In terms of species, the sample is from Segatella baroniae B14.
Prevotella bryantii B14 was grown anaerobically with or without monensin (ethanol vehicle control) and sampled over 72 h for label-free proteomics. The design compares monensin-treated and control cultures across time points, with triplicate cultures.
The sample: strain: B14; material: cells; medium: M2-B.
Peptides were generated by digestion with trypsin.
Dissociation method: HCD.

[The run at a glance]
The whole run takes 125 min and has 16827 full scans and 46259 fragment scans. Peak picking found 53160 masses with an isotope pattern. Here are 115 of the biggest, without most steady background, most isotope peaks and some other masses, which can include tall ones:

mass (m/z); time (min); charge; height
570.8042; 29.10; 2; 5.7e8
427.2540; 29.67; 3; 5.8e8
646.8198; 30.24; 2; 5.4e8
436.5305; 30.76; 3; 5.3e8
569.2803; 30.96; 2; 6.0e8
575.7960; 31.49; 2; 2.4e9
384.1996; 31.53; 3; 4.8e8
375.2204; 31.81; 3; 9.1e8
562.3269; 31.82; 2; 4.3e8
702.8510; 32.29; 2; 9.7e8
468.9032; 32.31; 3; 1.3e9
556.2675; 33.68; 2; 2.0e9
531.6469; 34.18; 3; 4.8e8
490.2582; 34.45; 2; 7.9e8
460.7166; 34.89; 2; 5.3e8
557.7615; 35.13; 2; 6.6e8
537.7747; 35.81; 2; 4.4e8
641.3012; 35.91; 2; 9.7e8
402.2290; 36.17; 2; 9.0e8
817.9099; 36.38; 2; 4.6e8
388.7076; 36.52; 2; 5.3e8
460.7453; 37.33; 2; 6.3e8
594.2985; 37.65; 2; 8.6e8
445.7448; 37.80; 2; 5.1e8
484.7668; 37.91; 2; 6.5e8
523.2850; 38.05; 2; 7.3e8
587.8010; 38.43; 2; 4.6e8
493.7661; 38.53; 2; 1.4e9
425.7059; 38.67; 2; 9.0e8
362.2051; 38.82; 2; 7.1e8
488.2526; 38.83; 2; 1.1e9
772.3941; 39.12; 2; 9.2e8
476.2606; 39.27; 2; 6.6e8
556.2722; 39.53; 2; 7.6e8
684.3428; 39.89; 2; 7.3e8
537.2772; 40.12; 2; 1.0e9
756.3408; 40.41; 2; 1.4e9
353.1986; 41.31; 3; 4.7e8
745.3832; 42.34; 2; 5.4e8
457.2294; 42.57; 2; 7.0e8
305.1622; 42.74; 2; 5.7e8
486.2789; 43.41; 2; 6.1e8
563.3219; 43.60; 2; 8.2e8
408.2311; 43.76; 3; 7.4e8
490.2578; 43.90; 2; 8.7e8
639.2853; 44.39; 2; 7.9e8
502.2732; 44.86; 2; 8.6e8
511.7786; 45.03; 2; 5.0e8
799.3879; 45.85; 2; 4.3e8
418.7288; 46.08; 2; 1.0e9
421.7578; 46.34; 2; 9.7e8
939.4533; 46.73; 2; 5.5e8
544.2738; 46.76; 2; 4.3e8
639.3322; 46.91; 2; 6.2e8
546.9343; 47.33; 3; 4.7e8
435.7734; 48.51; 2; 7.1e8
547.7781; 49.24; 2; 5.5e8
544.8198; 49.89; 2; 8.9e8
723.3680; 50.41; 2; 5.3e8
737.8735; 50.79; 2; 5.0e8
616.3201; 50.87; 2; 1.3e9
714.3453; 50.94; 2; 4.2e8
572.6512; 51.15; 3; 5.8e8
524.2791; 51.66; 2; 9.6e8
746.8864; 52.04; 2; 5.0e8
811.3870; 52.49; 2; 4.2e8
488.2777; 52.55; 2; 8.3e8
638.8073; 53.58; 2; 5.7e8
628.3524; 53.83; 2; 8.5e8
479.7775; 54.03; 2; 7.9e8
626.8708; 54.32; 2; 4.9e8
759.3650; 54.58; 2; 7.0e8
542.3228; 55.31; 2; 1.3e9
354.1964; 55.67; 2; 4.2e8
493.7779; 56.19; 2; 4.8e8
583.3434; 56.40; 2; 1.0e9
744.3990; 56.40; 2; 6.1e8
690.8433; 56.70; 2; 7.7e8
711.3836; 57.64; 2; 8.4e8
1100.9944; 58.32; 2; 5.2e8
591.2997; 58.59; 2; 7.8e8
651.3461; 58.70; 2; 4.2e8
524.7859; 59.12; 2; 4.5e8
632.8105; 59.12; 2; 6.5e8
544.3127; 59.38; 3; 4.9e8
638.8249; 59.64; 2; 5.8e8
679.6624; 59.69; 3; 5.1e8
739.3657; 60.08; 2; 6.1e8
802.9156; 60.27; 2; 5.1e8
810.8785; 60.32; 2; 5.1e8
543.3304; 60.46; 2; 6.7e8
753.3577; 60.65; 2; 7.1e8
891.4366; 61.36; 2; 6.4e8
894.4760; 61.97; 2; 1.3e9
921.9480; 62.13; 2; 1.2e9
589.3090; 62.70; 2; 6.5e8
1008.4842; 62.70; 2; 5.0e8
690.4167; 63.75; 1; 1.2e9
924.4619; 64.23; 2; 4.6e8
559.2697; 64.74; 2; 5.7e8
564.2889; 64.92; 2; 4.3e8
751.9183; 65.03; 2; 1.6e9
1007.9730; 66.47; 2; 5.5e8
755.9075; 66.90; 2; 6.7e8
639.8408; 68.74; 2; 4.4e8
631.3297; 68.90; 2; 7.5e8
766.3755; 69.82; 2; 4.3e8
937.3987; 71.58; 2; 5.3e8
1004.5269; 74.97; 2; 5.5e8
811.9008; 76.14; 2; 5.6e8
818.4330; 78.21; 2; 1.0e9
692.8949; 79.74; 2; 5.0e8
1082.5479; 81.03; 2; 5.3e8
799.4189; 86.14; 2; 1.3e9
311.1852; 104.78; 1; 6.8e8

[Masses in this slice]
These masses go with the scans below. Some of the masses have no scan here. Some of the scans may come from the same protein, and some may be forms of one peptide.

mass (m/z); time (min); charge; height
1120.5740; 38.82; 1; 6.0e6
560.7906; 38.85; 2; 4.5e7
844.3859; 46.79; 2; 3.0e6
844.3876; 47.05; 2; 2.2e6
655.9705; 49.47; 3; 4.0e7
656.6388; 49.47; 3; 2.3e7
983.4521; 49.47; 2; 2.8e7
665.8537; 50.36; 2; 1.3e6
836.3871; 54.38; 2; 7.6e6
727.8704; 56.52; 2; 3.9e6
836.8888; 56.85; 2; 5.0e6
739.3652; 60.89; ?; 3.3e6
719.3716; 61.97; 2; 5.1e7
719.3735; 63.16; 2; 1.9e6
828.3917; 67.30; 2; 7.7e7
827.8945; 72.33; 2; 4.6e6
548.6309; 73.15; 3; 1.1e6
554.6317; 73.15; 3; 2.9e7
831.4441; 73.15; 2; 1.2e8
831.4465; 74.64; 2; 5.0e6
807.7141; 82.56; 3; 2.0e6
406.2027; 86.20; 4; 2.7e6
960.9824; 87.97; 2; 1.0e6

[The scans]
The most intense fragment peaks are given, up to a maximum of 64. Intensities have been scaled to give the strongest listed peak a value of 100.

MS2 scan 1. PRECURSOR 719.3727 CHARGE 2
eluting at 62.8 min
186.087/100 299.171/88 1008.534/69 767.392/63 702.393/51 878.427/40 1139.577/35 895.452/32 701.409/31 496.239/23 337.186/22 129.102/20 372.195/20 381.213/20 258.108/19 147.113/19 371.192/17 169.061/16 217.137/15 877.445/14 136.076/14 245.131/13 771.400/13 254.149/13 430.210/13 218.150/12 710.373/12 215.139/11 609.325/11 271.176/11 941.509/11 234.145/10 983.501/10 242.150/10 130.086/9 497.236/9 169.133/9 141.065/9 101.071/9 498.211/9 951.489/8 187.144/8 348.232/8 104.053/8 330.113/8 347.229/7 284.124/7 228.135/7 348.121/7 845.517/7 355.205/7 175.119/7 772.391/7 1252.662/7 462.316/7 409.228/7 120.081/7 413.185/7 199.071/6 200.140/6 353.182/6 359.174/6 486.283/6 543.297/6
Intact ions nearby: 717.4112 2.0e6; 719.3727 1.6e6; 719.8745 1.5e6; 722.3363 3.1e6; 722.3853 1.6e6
Explained peaks:
101.071 Q immonium
104.053 M immonium
129.102 y1-H2O
130.086 y1-NH3
136.076 Y immonium
147.113 y1
169.061 b2-NH3
186.087 b2
187.144 TI-CO internal
200.140 y2-H2O
215.139 TI internal
217.137 LM-CO internal
218.150 y2
228.135 NL internal
242.150 LQ internal
245.131 LM internal
271.176 a3
299.171 b3
359.174 NLM internal
381.213 y3
413.185 b4-NH3
430.210 b4
496.239 y4
543.297 b5
609.325 y5
710.373 y6
767.392 y7
877.445 y8-H2O
878.427 y8-NH3
895.452 y8
1008.534 y9
1139.577 y10
1252.662 y11
Sequences that fit:
  ANLMLQGTIDYAK (confidence 0.99)
Source protein: Aminopeptidase (pepC, D8DUW6, Segatella baroniae)

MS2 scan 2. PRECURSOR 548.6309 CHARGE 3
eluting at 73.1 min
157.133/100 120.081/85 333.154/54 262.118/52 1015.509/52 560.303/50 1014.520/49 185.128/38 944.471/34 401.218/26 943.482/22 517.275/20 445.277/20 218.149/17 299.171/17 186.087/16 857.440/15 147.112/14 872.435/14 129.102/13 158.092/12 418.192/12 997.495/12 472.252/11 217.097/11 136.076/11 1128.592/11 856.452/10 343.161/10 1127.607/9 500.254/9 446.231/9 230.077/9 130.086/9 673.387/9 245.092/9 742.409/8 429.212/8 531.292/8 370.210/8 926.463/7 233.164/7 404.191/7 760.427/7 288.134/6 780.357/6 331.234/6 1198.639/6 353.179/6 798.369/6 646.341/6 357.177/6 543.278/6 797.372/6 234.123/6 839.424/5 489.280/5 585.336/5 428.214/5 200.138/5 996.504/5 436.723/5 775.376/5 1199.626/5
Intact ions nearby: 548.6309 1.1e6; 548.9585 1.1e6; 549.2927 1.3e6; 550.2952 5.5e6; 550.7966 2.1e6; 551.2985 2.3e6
Explained peaks:
120.081 F immonium
129.102 y1-H2O
130.086 y1-NH3
147.112 y1
157.133 a2
158.092 NA-CO internal
185.128 b2
186.087 NA internal
200.138 y2-H2O
218.149 y2
230.077 DN internal
234.123 FN-CO internal
262.118 FN internal
299.171 NAI internal
331.234 y3
333.154 FNA internal
343.161 IDN internal
370.210 NAIA internal
429.212 b4-NH3
445.277 y4
489.280 a5
500.254 b5-NH3
517.275 b5
543.278 y5-NH3
560.303 y5
673.387 y6
742.409 y7
839.424 y8-NH3
856.452 y8
926.463 y9-NH3
943.482 y9
996.504 y10-H2O
997.495 y10-NH3
1014.520 y10
1127.607 y11
1198.639 y12
Sequences that fit:
  ALFNAIASNS(-h2o)IDNLAK (confidence 0.75)
  ALFNAIAS(-h2o)NSIDNLAK (confidence 0.15)
Source protein: Aminopeptidase (pepC, D8DUW6, Segatella baroniae)

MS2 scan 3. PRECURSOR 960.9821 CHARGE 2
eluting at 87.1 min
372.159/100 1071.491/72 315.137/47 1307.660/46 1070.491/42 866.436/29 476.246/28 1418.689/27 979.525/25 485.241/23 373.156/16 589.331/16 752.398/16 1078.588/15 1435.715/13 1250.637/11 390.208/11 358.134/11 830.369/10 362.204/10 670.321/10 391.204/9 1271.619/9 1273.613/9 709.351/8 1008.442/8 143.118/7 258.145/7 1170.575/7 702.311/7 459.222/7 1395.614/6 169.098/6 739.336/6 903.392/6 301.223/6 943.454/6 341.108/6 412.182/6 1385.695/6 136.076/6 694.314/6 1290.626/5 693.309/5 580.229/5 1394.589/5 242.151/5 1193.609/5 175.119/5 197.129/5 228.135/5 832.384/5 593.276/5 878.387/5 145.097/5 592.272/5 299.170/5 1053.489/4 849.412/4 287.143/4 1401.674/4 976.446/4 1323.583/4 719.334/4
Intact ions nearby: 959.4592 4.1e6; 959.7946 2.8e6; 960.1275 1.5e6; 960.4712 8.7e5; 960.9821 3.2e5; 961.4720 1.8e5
Explained peaks: no ion series assigned
Sequences that fit: unassigned

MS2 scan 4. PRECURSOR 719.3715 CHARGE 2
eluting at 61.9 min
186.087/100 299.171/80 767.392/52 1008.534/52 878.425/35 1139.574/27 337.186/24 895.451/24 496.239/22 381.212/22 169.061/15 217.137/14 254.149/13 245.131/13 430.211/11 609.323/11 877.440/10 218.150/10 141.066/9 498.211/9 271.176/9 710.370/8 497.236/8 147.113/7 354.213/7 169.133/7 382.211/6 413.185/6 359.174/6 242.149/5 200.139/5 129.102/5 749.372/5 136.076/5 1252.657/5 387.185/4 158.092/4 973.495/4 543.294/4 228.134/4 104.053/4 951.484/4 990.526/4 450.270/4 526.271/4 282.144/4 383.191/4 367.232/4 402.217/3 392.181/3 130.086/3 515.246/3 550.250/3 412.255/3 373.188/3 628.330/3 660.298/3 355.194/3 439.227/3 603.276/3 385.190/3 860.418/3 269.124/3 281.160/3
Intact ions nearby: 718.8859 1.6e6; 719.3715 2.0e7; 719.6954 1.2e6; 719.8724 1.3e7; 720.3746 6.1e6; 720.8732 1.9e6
The same precursor as scan 1. The peaks in common include scan 1's y4, y5, y6, y7, y8, y9, y10 and y11.
Explained peaks:
104.053 M immonium
129.102 y1-H2O
130.086 y1-NH3
136.076 Y immonium
147.113 y1
158.092 a2
169.061 b2-NH3
186.087 b2
200.139 y2-H2O
217.137 LM-CO internal
218.150 y2
228.134 NL internal
242.149 LQ internal
245.131 LM internal
271.176 a3
281.160 b3-H2O
282.144 b3-NH3
299.171 b3
359.174 NLM internal
373.188 MLQ internal
381.212 y3
387.185 GTID internal
392.181 IDY internal
402.217 a4
413.185 b4-NH3
430.211 b4
439.227 y8-H2O^2
496.239 y4
526.271 b5-NH3
543.294 b5
609.323 y5
710.370 y6
767.392 y7
877.440 y8-H2O
878.425 y8-NH3
895.451 y8
990.526 y9-H2O
1008.534 y9
1139.574 y10
1252.657 y11
Sequences that fit:
  ANLMLQGTIDYAK (confidence 0.99)
Source protein: Aminopeptidase (pepC, D8DUW6, Segatella baroniae)

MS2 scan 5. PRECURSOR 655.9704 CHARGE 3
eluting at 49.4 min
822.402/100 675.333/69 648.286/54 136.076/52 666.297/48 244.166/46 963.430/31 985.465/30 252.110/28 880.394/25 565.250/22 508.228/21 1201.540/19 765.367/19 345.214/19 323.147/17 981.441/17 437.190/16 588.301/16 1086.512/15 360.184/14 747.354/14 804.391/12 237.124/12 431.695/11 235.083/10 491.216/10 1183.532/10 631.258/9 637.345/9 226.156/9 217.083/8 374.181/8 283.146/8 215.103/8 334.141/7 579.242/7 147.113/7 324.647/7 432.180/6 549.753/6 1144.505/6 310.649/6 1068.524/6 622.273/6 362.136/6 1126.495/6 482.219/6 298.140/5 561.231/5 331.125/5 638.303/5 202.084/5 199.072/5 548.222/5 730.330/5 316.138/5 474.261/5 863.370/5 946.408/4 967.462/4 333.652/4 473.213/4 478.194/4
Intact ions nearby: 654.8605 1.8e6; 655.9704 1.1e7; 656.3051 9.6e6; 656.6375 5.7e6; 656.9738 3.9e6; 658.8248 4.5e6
Explained peaks:
136.076 Y immonium
147.113 y1
199.072 DT-H2O internal
202.084 SN internal
215.103 VD internal
217.083 DT internal
226.156 y2-H2O
235.083 b2-NH3
244.166 y2
252.110 b2
323.147 b3
324.647 b7-H2O^2
331.125 SNE internal
333.652 b7^2
345.214 y3
374.181 b8-H2O^2
431.695 b9-H2O^2
437.190 b4
474.261 y4
478.194 FSNE internal
482.219 b10-H2O^2
508.228 b5
548.222 b6-NH3
565.250 b6
588.301 y5
638.303 a7
648.286 b7-H2O
666.297 b7
675.333 y6
747.354 b8-H2O
765.367 b8
804.391 y7-H2O
822.402 y7
863.370 b9-NH3
880.394 b9
963.430 b10-H2O
967.462 y8-H2O
981.441 b10
985.465 y8
1086.512 y9
1126.495 b11-H2O
1144.505 b11
1183.532 y10-H2O
1201.540 y10
Sequences that fit:
  NHANAGTVDTYFSNETPK (confidence 0.99)
Source protein: Aminopeptidase (pepC, D8DUW6, Segatella baroniae)

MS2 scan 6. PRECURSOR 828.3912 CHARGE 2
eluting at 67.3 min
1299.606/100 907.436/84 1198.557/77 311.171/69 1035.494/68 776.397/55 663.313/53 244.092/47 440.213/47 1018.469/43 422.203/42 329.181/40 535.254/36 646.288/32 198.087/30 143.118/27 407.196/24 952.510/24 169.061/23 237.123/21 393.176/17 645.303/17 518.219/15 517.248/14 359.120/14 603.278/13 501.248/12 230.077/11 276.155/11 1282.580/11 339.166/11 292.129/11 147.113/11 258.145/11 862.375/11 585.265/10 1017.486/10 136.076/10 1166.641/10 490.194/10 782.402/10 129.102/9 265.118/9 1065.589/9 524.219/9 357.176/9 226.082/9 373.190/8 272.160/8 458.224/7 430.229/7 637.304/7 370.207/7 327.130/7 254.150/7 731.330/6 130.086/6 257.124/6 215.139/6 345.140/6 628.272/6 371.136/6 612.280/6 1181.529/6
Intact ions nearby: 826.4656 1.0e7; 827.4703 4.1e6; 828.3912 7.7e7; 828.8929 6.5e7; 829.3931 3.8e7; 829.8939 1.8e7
Explained peaks:
129.102 y1-H2O
130.086 y1-NH3
136.076 Y immonium
147.113 y1
169.061 b2-H2O
215.139 IT internal
226.082 b3-H2O
237.123 TY-CO internal
244.092 b3
254.150 GIT-H2O internal
257.124 QQ internal
258.145 y2-H2O
265.118 TY internal
272.160 GIT internal
276.155 y2
292.129 YQ internal
329.181 a4
339.166 b4-H2O
357.176 b4
370.207 IQQ internal
373.190 QMI internal
393.176 TYQ internal
407.196 y3
430.229 a5
440.213 b5-H2O
458.224 b5
501.248 QMIQ internal
517.248 y4-H2O
524.219 TYQM internal
535.254 y4
603.278 b6-H2O
645.303 y5-H2O
646.288 y5-NH3
663.313 y5
731.330 b7-H2O
776.397 y6
862.375 b8-H2O
907.436 y7
1017.486 y8-H2O
1018.469 y8-NH3
1035.494 y8
1181.529 y9-NH3
1198.557 y9
1282.580 y10-NH3
1299.606 y10
Sequences that fit:
  EGGITYQMIQQMEK (confidence 0.99)
Source protein: Aminopeptidase (pepC, D8DUW6, Segatella baroniae)

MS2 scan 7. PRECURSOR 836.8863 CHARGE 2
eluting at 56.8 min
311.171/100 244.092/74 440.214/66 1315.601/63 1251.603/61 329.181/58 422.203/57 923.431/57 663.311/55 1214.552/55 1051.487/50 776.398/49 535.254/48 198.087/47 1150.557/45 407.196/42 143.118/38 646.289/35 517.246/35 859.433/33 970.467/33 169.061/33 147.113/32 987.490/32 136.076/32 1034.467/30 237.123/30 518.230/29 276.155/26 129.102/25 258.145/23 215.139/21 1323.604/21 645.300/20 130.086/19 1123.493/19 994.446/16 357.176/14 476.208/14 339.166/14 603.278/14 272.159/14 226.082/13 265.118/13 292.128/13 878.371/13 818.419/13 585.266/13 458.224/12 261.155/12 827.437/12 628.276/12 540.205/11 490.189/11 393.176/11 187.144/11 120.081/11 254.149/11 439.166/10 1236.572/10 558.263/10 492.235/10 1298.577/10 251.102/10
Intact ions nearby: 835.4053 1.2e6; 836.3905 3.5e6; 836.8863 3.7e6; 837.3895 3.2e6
Explained peaks:
129.102 y1-H2O
130.086 y1-NH3
136.076 Y immonium
147.113 y1
169.061 b2-H2O
187.144 IT-CO internal
215.139 IT internal
226.082 b3-H2O
237.123 TY-CO internal
244.092 b3
254.149 GIT-H2O internal
258.145 y2-H2O
265.118 TY internal
272.159 GIT internal
276.155 y2
292.128 YQ internal
329.181 a4
339.166 b4-H2O
357.176 b4
393.176 TYQ internal
407.196 y3
439.166 YQM(ox) internal
440.214 b5-H2O
458.224 b5
517.246 y4-H2O
518.230 y4-NH3
535.254 y4
603.278 b6-H2O
645.300 y5-H2O
646.289 y5-NH3
663.311 y5
776.398 y6
859.433 y7-CH4SO
878.371 b8-H2O
923.431 y7
987.490 y8-CH4SO
1034.467 y8-NH3
1051.487 y8
1150.557 y9-CH4SO
1214.552 y9
1251.603 y10-CH4SO
1298.577 y10-NH3
1315.601 y10
Sequences that fit:
  EGGITYQM(ox)IQQMEK with an M+1 precursor (confidence 0.99)
Source protein: Aminopeptidase (pepC, D8DUW6, Segatella baroniae)

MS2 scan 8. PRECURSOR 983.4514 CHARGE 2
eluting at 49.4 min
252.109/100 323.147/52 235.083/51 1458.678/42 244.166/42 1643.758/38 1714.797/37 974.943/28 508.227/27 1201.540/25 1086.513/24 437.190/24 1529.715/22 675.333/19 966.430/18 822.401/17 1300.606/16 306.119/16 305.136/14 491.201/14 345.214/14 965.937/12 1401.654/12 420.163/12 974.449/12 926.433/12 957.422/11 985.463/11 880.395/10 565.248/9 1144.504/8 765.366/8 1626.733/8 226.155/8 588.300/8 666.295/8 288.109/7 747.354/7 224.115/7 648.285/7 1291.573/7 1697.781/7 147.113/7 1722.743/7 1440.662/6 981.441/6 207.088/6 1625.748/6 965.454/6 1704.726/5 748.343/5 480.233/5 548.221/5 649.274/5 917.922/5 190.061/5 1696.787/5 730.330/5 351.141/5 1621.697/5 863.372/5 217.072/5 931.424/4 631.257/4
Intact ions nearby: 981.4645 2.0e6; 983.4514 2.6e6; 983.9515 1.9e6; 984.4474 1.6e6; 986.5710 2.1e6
Same neutral mass as scan 5, at another charge and at about the same time. Shared peaks include that scan's y2, y3, y5, y6, y7, y8, y9 and y10.
Explained peaks:
147.113 y1
224.115 a2
226.155 y2-H2O
235.083 b2-NH3
244.166 y2
252.109 b2
305.136 b3-H2O
306.119 b3-NH3
323.147 b3
345.214 y3
420.163 b4-NH3
437.190 b4
480.233 a5
491.201 b5-NH3
508.227 b5
548.221 b6-NH3
565.248 b6
588.300 y5
648.285 b7-H2O
649.274 b7-NH3
666.295 b7
675.333 y6
747.354 b8-H2O
748.343 b8-NH3
765.366 b8
822.401 y7
863.372 b9-NH3
880.395 b9
917.922 y17-NH3^2
926.433 y17^2
974.449 precursor-H2O^2
974.943 precursor-NH3^2
981.441 b10
985.463 y8
1086.513 y9
1144.504 b11
1201.540 y10
1291.573 b12
1300.606 y11
1401.654 y12
1440.662 y13-H2O
1458.678 y13
1529.715 y14
1621.697 b15
1625.748 y15-H2O
1626.733 y15-NH3
1643.758 y15
1696.787 y16-H2O
1697.781 y16-NH3
1704.726 b16-H2O
1714.797 y16
1722.743 b16
Sequences that fit:
  NHANAGTVDTYFSNETPK (confidence 0.99)
Source protein: Aminopeptidase (pepC, D8DUW6, Segatella baroniae)

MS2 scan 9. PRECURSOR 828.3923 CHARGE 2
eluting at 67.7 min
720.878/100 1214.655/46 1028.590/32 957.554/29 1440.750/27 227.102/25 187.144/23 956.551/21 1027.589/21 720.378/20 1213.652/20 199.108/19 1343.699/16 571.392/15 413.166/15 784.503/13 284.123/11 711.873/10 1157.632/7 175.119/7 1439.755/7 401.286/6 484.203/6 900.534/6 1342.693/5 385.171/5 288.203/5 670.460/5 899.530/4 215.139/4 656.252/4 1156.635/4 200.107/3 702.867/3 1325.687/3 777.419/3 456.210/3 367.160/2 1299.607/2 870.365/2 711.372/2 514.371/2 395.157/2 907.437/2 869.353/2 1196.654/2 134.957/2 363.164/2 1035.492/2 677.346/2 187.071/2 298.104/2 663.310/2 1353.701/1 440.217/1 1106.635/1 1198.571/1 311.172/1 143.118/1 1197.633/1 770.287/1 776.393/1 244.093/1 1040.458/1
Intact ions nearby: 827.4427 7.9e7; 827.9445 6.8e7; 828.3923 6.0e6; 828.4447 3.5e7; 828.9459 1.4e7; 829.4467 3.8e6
The same precursor as scan 6 and at about the same time. Recurring here: scan 6's b3, y5, y6, y7, y8, y9 and y10.
Explained peaks:
187.071 b2
244.093 b3
440.217 b5-H2O
663.310 y5
776.393 y6
907.437 y7
1035.492 y8
1198.571 y9
1299.607 y10
Sequences that fit:
  EGGITYQMIQQMEK (confidence 0.90)
Source protein: Aminopeptidase (pepC, D8DUW6, Segatella baroniae)
Probable co-eluting peptide: TLPEGEAGDNVGLLLR, charge 2, m/z 827.44; its peaks: y1 175.119, b2 215.139, y2 288.203, y3 401.286, y4 514.371, y5 571.392, y6 670.460, y7 784.503, y8 899.530, y9 956.551, y10 1027.589, y11 1156.635, y12 1213.652, y13 1342.693, y14 1439.755

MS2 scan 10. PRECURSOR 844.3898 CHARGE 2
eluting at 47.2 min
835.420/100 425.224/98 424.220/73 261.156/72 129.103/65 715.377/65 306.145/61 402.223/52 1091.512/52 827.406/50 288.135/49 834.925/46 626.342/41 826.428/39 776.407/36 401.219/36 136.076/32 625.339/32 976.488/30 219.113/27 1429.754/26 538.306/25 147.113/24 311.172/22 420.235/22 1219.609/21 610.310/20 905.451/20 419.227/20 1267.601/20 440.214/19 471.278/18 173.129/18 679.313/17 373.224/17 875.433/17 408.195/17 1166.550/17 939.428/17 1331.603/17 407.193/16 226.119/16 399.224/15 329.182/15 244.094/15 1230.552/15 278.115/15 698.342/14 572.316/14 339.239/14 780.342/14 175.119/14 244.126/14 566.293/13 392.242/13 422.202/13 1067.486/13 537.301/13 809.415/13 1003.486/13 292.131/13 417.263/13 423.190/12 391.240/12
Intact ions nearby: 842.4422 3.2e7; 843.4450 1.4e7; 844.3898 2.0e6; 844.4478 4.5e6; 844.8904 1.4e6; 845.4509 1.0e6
Compared with scan 9, this peptide measures about 32.00 Da heavier. The peaks in common include that scan's b3. Moved by the same mass: that scan's y7 to 939.428, y8 to 1067.486, y9 to 1230.552, y10 to 1331.603.
Explained peaks:
129.103 y1-H2O
136.076 Y immonium
147.113 y1
244.094 b3
423.190 y3
440.214 b5-H2O
679.313 y5
875.433 y7-CH4SO
939.428 y7
1003.486 y8-CH4SO
1067.486 y8
1166.550 y9-CH4SO
1230.552 y9
1267.601 y10-CH4SO
1331.603 y10
Sequences that fit:
  EGGITYQM(ox)IQQM(ox)EK (confidence 0.90)
Source protein: Aminopeptidase (pepC, D8DUW6, Segatella baroniae)

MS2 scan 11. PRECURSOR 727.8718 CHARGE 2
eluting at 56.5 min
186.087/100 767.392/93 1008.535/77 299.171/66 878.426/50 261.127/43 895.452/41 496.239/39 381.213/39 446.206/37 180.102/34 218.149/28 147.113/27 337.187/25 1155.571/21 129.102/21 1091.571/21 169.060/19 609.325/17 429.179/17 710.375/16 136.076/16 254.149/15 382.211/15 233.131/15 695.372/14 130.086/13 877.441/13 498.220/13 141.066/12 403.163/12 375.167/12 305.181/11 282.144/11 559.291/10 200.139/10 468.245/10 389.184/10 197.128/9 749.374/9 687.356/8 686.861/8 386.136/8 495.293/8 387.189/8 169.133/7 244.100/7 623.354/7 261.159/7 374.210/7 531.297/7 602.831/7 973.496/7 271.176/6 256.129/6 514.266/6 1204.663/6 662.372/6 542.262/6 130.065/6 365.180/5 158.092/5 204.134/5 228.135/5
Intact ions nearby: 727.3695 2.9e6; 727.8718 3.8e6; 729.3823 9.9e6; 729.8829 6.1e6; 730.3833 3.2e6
Explained peaks:
129.102 y1-H2O
130.086 y1-NH3
136.076 Y immonium
147.113 y1
158.092 a2
169.060 b2-NH3
186.087 b2
200.139 y2-H2O
218.149 y2
228.135 NL internal
233.131 LM(ox)-CO internal
261.127 LM(ox) internal
271.176 a3
282.144 b3-NH3
299.171 b3
374.210 LM(ox)L internal
375.167 NLM(ox) internal
381.213 y3
382.211 b4-CH4SO
387.189 GTID internal
389.184 M(ox)LQ internal
429.179 b4-NH3
446.206 b4
495.293 b5-CH4SO
496.239 y4
531.297 a5
542.262 b5-NH3
559.291 b5
609.325 y5
623.354 b6-CH4SO
695.372 precursor-CH4SO^2
710.375 y6
767.392 y7
877.441 y8-H2O
878.426 y8-NH3
895.452 y8
1008.535 y9
1091.571 y10-CH4SO
1155.571 y10
1204.663 y11-CH4SO
Sequences that fit:
  ANLM(ox)LQGTIDYAK with an M+1 precursor (confidence 0.99)
Source protein: Aminopeptidase (pepC, D8DUW6, Segatella baroniae)

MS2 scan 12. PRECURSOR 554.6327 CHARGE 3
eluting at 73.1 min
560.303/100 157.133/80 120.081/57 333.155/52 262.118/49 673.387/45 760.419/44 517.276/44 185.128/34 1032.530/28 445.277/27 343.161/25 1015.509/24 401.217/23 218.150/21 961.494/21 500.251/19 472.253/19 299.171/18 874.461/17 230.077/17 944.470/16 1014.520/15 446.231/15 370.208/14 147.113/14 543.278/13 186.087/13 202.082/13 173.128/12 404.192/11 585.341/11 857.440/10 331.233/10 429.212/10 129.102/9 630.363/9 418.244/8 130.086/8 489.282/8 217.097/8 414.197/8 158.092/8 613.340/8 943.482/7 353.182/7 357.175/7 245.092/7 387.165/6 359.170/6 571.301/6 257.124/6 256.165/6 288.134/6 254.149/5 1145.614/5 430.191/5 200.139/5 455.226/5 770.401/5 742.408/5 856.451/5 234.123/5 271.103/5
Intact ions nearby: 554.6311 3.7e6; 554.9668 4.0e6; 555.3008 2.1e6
Explained peaks:
120.081 F immonium
129.102 y1-H2O
130.086 y1-NH3
147.113 y1
157.133 a2
158.092 NA-CO internal
185.128 b2
186.087 NA internal
200.139 y2-H2O
202.082 SN internal
218.150 y2
230.077 DN internal
234.123 FN-CO internal
256.165 AIA internal
262.118 FN internal
299.171 NAI internal
331.233 y3
333.155 FNA internal
343.161 IDN internal
370.208 NAIA internal
414.197 DNLA internal
429.212 b4-NH3
430.191 NSID internal
445.277 y4
489.282 a5
500.251 b5-NH3
517.276 b5
543.278 y5-NH3
560.303 y5
630.363 b6
673.387 y6
742.408 y7-H2O
760.419 y7
856.451 y8-H2O
857.440 y8-NH3
874.461 y8
943.482 y9-H2O
944.470 y9-NH3
961.494 y9
1014.520 y10-H2O
1015.509 y10-NH3
1032.530 y10
1145.614 y11
Sequences that fit:
  ALFNAIASNSIDNLAK (confidence 0.99)
Source protein: Aminopeptidase (pepC, D8DUW6, Segatella baroniae)

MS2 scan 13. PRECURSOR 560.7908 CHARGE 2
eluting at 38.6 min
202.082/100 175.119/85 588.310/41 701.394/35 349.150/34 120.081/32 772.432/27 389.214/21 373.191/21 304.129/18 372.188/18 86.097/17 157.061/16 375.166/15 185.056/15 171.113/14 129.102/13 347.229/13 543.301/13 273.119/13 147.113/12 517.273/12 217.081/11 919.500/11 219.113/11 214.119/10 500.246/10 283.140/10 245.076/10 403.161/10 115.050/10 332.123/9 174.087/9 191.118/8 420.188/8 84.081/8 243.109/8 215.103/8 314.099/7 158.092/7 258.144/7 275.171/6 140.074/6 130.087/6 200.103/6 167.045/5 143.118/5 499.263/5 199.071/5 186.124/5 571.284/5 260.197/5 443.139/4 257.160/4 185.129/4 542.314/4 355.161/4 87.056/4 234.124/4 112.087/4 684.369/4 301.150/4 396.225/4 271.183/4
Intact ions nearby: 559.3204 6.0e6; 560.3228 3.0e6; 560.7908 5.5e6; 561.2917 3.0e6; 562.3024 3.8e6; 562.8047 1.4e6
Explained peaks:
84.081 K-NH3 immonium
86.097 L/I immonium
87.056 N immonium
120.081 F immonium
129.102 y1-H2O
130.087 y1-NH3
147.113 y1
174.087 a2
185.056 b2-NH3
185.129 AL internal
191.118 FA-CO internal
200.103 AQ internal
202.082 b2
219.113 FA internal
243.109 QN internal
257.160 y2-H2O
258.144 y2-NH3
275.171 y2
332.123 b3-NH3
349.150 b3
372.188 y3-NH3
389.214 y3
403.161 b4-NH3
420.188 b4
499.263 y4-H2O
500.246 y4-NH3
517.273 y4
571.284 y5-NH3
588.310 y5
684.369 y6-NH3
701.394 y6
772.432 y7
919.500 y8
Sequences that fit:
  SNFALAQNQK (confidence 0.99)
Source protein: Aminopeptidase (pepC, D8DUW6, Segatella baroniae)

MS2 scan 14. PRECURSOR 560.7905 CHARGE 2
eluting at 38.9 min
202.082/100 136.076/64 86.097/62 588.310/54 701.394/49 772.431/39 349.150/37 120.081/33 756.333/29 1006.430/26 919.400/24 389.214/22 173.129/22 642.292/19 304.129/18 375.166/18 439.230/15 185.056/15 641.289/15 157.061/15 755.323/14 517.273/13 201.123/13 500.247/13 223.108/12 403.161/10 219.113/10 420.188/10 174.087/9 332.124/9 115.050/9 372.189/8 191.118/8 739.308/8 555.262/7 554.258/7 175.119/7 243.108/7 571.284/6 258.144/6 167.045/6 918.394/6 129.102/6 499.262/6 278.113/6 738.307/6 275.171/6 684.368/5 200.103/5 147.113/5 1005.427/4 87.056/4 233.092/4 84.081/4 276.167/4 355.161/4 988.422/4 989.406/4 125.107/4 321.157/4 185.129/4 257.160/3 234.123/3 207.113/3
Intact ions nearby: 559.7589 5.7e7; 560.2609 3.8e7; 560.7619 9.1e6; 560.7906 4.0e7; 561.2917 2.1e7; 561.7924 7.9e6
Same precursor as scan 13 and at about the same time. The peaks in common include that scan's b4, y1, y2, y3, y4, y5, y6 and y7.
Explained peaks:
84.081 K-NH3 immonium
86.097 L/I immonium
87.056 N immonium
120.081 F immonium
129.102 y1-H2O
147.113 y1
174.087 a2
185.056 b2-NH3
185.129 AL internal
191.118 FA-CO internal
200.103 AQ internal
202.082 b2
219.113 FA internal
243.108 QN internal
257.160 y2-H2O
258.144 y2-NH3
275.171 y2
321.157 a3
332.124 b3-NH3
349.150 b3
372.189 y3-NH3
389.214 y3
403.161 b4-NH3
420.188 b4
499.262 y4-H2O
500.247 y4-NH3
517.273 y4
571.284 y5-NH3
588.310 y5
684.368 y6-NH3
701.394 y6
772.431 y7
Sequences that fit:
  SNFALAQNQK (confidence 0.99)
Source protein: Aminopeptidase (pepC, D8DUW6, Segatella baroniae)

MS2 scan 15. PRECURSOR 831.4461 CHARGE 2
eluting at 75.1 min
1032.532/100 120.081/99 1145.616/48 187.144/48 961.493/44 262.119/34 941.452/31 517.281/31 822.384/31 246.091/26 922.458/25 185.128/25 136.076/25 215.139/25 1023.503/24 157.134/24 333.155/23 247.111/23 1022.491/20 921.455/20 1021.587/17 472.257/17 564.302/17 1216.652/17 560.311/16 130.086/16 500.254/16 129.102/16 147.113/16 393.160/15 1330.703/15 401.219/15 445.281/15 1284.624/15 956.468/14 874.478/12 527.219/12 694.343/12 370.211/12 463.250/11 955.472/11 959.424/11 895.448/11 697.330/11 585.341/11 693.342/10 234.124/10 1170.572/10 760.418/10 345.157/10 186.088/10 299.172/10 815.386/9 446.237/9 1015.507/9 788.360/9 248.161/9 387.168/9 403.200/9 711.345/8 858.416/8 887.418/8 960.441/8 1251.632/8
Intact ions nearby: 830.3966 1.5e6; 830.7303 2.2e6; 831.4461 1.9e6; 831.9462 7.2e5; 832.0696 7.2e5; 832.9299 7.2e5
Same neutral mass as scan 12, in a different charge state, but 2 min later. Shared peaks include that scan's y1, y4, y5, y7, y8, y9, y10 and y11.
Explained peaks:
120.081 F immonium
129.102 y1-H2O
130.086 y1-NH3
147.113 y1
157.134 a2
185.128 b2
186.088 NA internal
234.124 FN-CO internal
262.119 FN internal
299.172 NAI internal
333.155 FNA internal
370.211 NAIA internal
445.281 y4
446.237 b4
500.254 b5-NH3
517.281 b5
560.311 y5
564.302 y11-H2O^2
760.418 y7
874.478 y8
961.493 y9
1015.507 y10-NH3
1032.532 y10
1145.616 y11
1216.652 y12
1330.703 y13
Sequences that fit:
  ALFNAIASNSIDNLAK (confidence 0.99)
Source protein: Aminopeptidase (pepC, D8DUW6, Segatella baroniae)
Probable co-eluting peptide: TLEDATAGEAFVNFTVEETNTTK, charge 3, m/z 830.06; its peaks: b2 215.139, y2 248.161, y4 463.250, y6 693.342, y7 822.384, y8 921.455

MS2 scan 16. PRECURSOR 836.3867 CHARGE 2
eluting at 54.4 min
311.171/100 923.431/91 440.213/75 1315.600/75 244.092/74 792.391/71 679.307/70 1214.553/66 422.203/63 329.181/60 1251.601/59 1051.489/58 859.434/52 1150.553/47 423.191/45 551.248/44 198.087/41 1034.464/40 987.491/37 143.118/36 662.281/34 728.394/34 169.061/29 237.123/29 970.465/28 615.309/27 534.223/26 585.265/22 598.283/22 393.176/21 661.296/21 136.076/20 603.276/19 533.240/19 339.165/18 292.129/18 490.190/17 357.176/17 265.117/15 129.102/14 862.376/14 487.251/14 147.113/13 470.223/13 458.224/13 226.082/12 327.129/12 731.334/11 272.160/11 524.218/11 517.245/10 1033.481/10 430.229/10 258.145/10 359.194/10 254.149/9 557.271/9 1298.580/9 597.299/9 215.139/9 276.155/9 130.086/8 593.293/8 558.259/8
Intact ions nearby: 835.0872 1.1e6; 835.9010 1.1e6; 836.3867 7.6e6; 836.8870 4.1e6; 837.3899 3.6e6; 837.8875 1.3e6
Against scan 10, the neutral mass is about 16.01 Da lighter. Recurring here: that scan's b3, y1, y3 and y5. Moved by the same mass: that scan's y7 to 923.431, y8 to 1051.489, y9 to 1214.553, y10 to 1315.600.
Explained peaks:
129.102 y1-H2O
130.086 y1-NH3
136.076 Y immonium
147.113 y1
169.061 b2-H2O
215.139 IT internal
226.082 b3-H2O
237.123 TY-CO internal
244.092 b3
254.149 GIT-H2O internal
258.145 y2-H2O
265.117 TY internal
272.160 GIT internal
276.155 y2
292.129 YQ internal
329.181 a4
339.165 b4-H2O
357.176 b4
359.194 y3-CH4SO
393.176 TYQ internal
423.191 y3
430.229 a5
440.213 b5-H2O
458.224 b5
487.251 y4-CH4SO
517.245 y8-H2O^2
524.218 TYQM internal
533.240 y4-H2O
534.223 y4-NH3
551.248 y4
603.276 b6-H2O
615.309 y5-CH4SO
661.296 y5-H2O
662.281 y5-NH3
679.307 y5
728.394 y6-CH4SO
731.334 b7-H2O
792.391 y6
859.434 y7-CH4SO
862.376 b8-H2O
923.431 y7
987.491 y8-CH4SO
1033.481 y8-H2O
1034.464 y8-NH3
1051.489 y8
1150.553 y9-CH4SO
1214.553 y9
1251.601 y10-CH4SO
1298.580 y10-NH3
1315.600 y10
Sequences that fit:
  EGGITYQMIQQM(ox)EK (confidence 0.99)
Source protein: Aminopeptidase (pepC, D8DUW6, Segatella baroniae)

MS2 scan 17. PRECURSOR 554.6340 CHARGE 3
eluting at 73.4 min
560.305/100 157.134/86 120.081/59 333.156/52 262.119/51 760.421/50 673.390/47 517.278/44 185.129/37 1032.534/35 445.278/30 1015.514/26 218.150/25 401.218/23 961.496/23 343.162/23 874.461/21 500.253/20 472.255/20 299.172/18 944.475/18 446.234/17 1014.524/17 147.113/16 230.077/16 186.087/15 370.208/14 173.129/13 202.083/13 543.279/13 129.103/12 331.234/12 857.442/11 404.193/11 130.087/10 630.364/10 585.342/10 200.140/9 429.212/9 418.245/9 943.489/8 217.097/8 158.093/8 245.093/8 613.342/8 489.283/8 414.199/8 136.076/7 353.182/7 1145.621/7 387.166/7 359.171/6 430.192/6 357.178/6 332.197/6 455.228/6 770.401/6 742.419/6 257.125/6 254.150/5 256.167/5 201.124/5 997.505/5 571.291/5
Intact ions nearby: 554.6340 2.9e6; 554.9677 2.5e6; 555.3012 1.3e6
Same neutral mass as scan 15, in a different charge state, but 2 min earlier. The peaks in common include that scan's y1, y4, y5, y7, y8, y9, y10 and y11.
Explained peaks:
120.081 F immonium
129.103 y1-H2O
130.087 y1-NH3
147.113 y1
157.134 a2
158.093 NA-CO internal
185.129 b2
186.087 NA internal
200.140 y2-H2O
201.124 y2-NH3
202.083 SN internal
218.150 y2
230.077 DN internal
256.167 AIA internal
262.119 FN internal
299.172 NAI internal
331.234 y3
332.197 b3
333.156 FNA internal
343.162 IDN internal
370.208 NAIA internal
414.199 DNLA internal
429.212 b4-NH3
430.192 NSID internal
445.278 y4
489.283 a5
500.253 b5-NH3
517.278 b5
543.279 y5-NH3
560.305 y5
613.342 b6-NH3
630.364 b6
673.390 y6
760.421 y7
857.442 y8-NH3
874.461 y8
943.489 y9-H2O
944.475 y9-NH3
961.496 y9
1014.524 y10-H2O
1015.514 y10-NH3
1032.534 y10
1145.621 y11
Sequences that fit:
  ALFNAIASNSIDNLAK (confidence 0.99)
Source protein: Aminopeptidase (pepC, D8DUW6, Segatella baroniae)

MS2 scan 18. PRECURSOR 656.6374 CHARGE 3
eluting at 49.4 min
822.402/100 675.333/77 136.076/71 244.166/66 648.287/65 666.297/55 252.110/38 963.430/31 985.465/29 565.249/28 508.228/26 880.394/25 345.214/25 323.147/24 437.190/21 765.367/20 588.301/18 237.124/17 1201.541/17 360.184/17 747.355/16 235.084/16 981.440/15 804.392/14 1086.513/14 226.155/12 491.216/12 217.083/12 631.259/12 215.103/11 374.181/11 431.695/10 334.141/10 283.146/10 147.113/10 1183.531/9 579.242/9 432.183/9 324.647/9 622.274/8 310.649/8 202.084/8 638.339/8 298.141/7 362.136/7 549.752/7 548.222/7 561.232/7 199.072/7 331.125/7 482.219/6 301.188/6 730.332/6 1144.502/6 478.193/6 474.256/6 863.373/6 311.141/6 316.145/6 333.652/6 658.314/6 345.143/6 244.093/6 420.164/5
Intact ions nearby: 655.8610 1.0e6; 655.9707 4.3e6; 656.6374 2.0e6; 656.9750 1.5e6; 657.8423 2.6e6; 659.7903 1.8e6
Explained peaks:
136.076 Y immonium
147.113 y1
199.072 DT-H2O internal
202.084 SN internal
215.103 VD internal
217.083 DT internal
226.155 y2-H2O
235.084 b2-NH3
244.093 NE internal
244.166 y2
252.110 b2
283.146 YF-CO internal
311.141 YF internal
323.147 b3
324.647 b7-H2O^2
331.125 SNE internal
333.652 b7^2
345.143 NET internal
345.214 y3
374.181 b8-H2O^2
420.164 b4-NH3
431.695 b9-H2O^2
432.183 b9-NH3^2
437.190 b4
474.256 y4
478.193 FSNE internal
482.219 b10-H2O^2
508.228 b5
548.222 b6-NH3
565.249 b6
588.301 y5
648.287 b7-H2O
666.297 b7
675.333 y6
747.355 b8-H2O
765.367 b8
804.392 y7-H2O
822.402 y7
863.373 b9-NH3
880.394 b9
963.430 b10-H2O
981.440 b10
985.465 y8
1086.513 y9
1144.502 b11
1183.531 y10-H2O
1201.541 y10
Sequences that fit:
  NHANAGTVDTYFSNETPK with an M+2 precursor (confidence 0.99)
Source protein: Aminopeptidase (pepC, D8DUW6, Segatella baroniae)

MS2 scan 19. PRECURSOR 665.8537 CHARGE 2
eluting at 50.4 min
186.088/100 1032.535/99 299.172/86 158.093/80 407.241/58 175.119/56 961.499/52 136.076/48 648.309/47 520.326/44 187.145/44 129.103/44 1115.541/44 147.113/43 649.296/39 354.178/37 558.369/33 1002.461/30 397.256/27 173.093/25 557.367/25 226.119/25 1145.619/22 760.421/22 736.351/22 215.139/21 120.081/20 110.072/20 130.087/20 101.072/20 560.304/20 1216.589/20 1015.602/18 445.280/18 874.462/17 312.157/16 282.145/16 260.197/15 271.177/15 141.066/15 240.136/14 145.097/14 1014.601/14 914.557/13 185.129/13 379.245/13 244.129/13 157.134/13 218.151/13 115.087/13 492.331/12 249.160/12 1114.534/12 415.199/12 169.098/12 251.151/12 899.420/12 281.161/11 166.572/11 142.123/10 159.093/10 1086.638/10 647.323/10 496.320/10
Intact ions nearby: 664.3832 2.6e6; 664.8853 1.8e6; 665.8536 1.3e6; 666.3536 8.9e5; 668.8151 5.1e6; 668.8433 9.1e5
Relative to scan 12, the neutral mass is about 331.18 Da lighter. Recurring here: that scan's y2, y4, y5, y7, y8, y9, y10 and y11. Moved by the same mass: that scan's b5 to 186.088 (b2 here), b6 to 299.172 (b3 here).
Explained peaks:
129.103 y1-H2O
130.087 y1-NH3
147.113 y1
158.093 a2
186.088 b2
218.151 y2
271.177 a3
281.161 b3-H2O
282.145 b3-NH3
299.172 b3
445.280 y4
560.304 y5
760.421 y7
874.462 y8
961.499 y9
1032.535 y10
1145.619 y11
Sequences that fit:
  NAIASNSIDNLAK (confidence 0.99)
Source protein: Aminopeptidase (pepC, D8DUW6, Segatella baroniae)

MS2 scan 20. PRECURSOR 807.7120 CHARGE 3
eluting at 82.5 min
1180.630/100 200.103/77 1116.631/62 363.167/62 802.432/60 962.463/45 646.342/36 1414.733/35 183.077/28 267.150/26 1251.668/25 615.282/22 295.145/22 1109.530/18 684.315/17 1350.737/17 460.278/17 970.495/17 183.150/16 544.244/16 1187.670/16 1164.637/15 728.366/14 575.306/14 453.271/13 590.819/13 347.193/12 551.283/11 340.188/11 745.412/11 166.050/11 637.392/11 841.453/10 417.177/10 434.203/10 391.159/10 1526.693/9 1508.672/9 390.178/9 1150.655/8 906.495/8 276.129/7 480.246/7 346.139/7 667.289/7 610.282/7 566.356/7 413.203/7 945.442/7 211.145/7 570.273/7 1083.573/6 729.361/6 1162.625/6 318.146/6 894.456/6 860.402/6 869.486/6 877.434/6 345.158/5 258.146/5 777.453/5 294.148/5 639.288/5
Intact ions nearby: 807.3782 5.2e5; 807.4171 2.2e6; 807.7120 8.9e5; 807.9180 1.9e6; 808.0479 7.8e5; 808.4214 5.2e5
Explained peaks:
258.146 y2-H2O
267.150 a2
295.145 b2
347.193 y3
363.167 GGTF internal
390.178 FQN internal
413.203 PISD internal
460.278 y4
570.273 b4
575.306 y5
646.342 y6
667.289 b5-NH3
684.315 b5
745.412 y7
802.432 y8
860.402 y17-NH3^2
877.434 b7-NH3
894.456 b7
945.442 y9-NH3
962.463 y9
1109.530 y10
1508.672 y15-H2O
1526.693 y15
Sequences that fit:
  FFFQNPISDGGTFC(cam)GVADLAEK with an M+1 precursor (confidence 0.99)
Source protein: Aminopeptidase (pepC, D8DUW6, Segatella baroniae)

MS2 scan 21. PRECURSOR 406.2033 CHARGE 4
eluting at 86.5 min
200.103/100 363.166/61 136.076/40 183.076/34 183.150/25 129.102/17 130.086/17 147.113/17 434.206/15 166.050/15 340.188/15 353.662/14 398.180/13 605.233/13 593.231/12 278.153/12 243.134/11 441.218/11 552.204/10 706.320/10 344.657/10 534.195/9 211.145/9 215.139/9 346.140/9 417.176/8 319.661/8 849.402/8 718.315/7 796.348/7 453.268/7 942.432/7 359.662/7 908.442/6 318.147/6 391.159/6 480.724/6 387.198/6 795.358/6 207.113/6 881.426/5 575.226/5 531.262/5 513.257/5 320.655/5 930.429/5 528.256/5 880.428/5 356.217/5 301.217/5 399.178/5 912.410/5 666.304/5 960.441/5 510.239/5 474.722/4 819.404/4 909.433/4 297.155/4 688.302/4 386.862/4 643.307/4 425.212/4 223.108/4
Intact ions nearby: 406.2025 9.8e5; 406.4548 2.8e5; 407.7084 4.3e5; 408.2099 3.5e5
Explained peaks: no ion series assigned
Sequences that fit: no confident match

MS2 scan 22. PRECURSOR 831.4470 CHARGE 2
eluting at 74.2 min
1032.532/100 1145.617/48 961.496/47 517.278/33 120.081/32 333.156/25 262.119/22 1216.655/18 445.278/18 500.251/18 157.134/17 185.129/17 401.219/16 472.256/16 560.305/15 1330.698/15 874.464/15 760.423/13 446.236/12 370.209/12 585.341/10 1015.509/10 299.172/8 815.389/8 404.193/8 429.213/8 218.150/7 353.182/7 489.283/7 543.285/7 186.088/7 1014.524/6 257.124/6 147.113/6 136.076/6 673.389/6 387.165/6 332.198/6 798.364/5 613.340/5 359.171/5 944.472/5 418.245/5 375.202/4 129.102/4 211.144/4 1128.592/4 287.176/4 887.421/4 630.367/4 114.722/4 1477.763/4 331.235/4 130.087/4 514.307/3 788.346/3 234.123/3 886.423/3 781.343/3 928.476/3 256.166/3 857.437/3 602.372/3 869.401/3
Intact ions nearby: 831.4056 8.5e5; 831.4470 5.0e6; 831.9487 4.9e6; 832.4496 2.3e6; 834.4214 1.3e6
Same neutral mass as scan 17, in a different charge state. The peaks in common include scan 17's y4, y5, y6, y7, y8, y9, y10 and y11.
Explained peaks:
120.081 F immonium
129.102 y1-H2O
130.087 y1-NH3
147.113 y1
157.134 a2
185.129 b2
186.088 NA internal
218.150 y2
234.123 FN-CO internal
256.166 AIA internal
262.119 FN internal
299.172 NAI internal
331.235 y3
332.198 b3
333.156 FNA internal
370.209 NAIA internal
375.202 LFN internal
418.245 a4
429.213 b4-NH3
445.278 y4
446.236 b4
489.283 a5
500.251 b5-NH3
517.278 b5
560.305 y5
613.340 b6-NH3
630.367 b6
673.389 y6
760.423 y7
857.437 y8-NH3
874.464 y8
944.472 y9-NH3
961.496 y9
1014.524 y10-H2O
1015.509 y10-NH3
1032.532 y10
1128.592 y11-NH3
1145.617 y11
1216.655 y12
1330.698 y13
1477.763 y14
Sequences that fit:
  ALFNAIASNSIDNLAK (confidence 0.99)
Source protein: Aminopeptidase (pepC, D8DUW6, Segatella baroniae)

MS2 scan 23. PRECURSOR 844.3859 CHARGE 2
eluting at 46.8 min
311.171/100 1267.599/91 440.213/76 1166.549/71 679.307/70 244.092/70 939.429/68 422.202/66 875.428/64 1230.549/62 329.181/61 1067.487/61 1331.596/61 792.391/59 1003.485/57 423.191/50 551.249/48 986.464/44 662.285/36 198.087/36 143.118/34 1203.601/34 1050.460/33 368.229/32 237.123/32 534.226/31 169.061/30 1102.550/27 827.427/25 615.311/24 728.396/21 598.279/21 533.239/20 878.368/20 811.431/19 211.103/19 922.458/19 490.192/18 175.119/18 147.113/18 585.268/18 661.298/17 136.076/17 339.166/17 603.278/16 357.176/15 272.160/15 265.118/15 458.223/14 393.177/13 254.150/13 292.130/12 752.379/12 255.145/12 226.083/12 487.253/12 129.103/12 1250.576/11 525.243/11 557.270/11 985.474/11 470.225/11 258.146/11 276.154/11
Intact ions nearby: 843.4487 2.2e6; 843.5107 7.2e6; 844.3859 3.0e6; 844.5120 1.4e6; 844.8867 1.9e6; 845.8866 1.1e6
Same precursor as scan 10 and at about the same time. Shared peaks include that scan's b3, y1, y3, y5, y7, y8, y9 and y10.
Explained peaks:
129.103 y1-H2O
136.076 Y immonium
147.113 y1
169.061 b2-H2O
226.083 b3-H2O
237.123 TY-CO internal
244.092 b3
254.150 GIT-H2O internal
258.146 y2-H2O
265.118 TY internal
272.160 GIT internal
276.154 y2
292.130 YQ internal
329.181 a4
339.166 b4-H2O
357.176 b4
393.177 TYQ internal
423.191 y3
440.213 b5-H2O
458.223 b5
487.253 y4-CH4SO
525.243 y8-H2O^2
533.239 y4-H2O
534.226 y4-NH3
551.249 y4
603.278 b6-H2O
615.311 y5-CH4SO
661.298 y5-H2O
662.285 y5-NH3
679.307 y5
728.396 y6-CH4SO
792.391 y6
875.428 y7-CH4SO
878.368 b8-H2O
939.429 y7
1003.485 y8-CH4SO
1050.460 y8-NH3
1067.487 y8
1166.549 y9-CH4SO
1230.549 y9
1267.599 y10-CH4SO
1331.596 y10
Sequences that fit:
  EGGITYQM(ox)IQQM(ox)EK (confidence 0.99)
Source protein: Aminopeptidase (pepC, D8DUW6, Segatella baroniae)

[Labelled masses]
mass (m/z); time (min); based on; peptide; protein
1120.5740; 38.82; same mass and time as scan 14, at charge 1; SNFALAQNQK; pepC
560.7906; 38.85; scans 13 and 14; SNFALAQNQK; pepC
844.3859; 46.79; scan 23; EGGITYQM(ox)IQQM(ox)EK; pepC
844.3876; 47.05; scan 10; EGGITYQM(ox)IQQM(ox)EK; pepC
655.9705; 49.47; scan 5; NHANAGTVDTYFSNETPK; pepC
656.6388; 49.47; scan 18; NHANAGTVDTYFSNETPK with an M+2 precursor; pepC
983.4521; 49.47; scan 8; NHANAGTVDTYFSNETPK; pepC
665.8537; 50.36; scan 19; NAIASNSIDNLAK; pepC
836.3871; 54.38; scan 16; EGGITYQMIQQM(ox)EK; pepC
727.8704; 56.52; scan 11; ANLM(ox)LQGTIDYAK with an M+1 precursor; pepC
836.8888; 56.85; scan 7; EGGITYQM(ox)IQQMEK with an M+1 precursor; pepC
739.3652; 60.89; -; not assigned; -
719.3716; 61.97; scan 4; ANLMLQGTIDYAK; pepC
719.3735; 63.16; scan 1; ANLMLQGTIDYAK; pepC
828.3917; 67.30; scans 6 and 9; EGGITYQMIQQMEK; pepC
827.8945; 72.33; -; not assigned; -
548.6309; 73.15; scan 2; ALFNAIASNS(-h2o)IDNLAK (site uncertain); pepC
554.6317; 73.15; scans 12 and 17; ALFNAIASNSIDNLAK; pepC
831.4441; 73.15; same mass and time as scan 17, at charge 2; ALFNAIASNSIDNLAK; pepC
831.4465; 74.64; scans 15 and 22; ALFNAIASNSIDNLAK; pepC
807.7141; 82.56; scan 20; FFFQNPISDGGTFC(cam)GVADLAEK with an M+1 precursor; pepC
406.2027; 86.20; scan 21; not assigned; -
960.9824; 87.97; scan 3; not assigned; -

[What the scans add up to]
- Scans 1, 2, 4, 5, 6, 7, 8, 9, 10, 11, 12, 13, 14, 15, 16, 17, 18, 19, 20, 22 and 23: 7 peptides of Aminopeptidase (pepC, D8DUW6, Segatella baroniae). These scans cover residues 24-37, 47-80, 103-112, 131-143 and 153-174 of its 468 residues.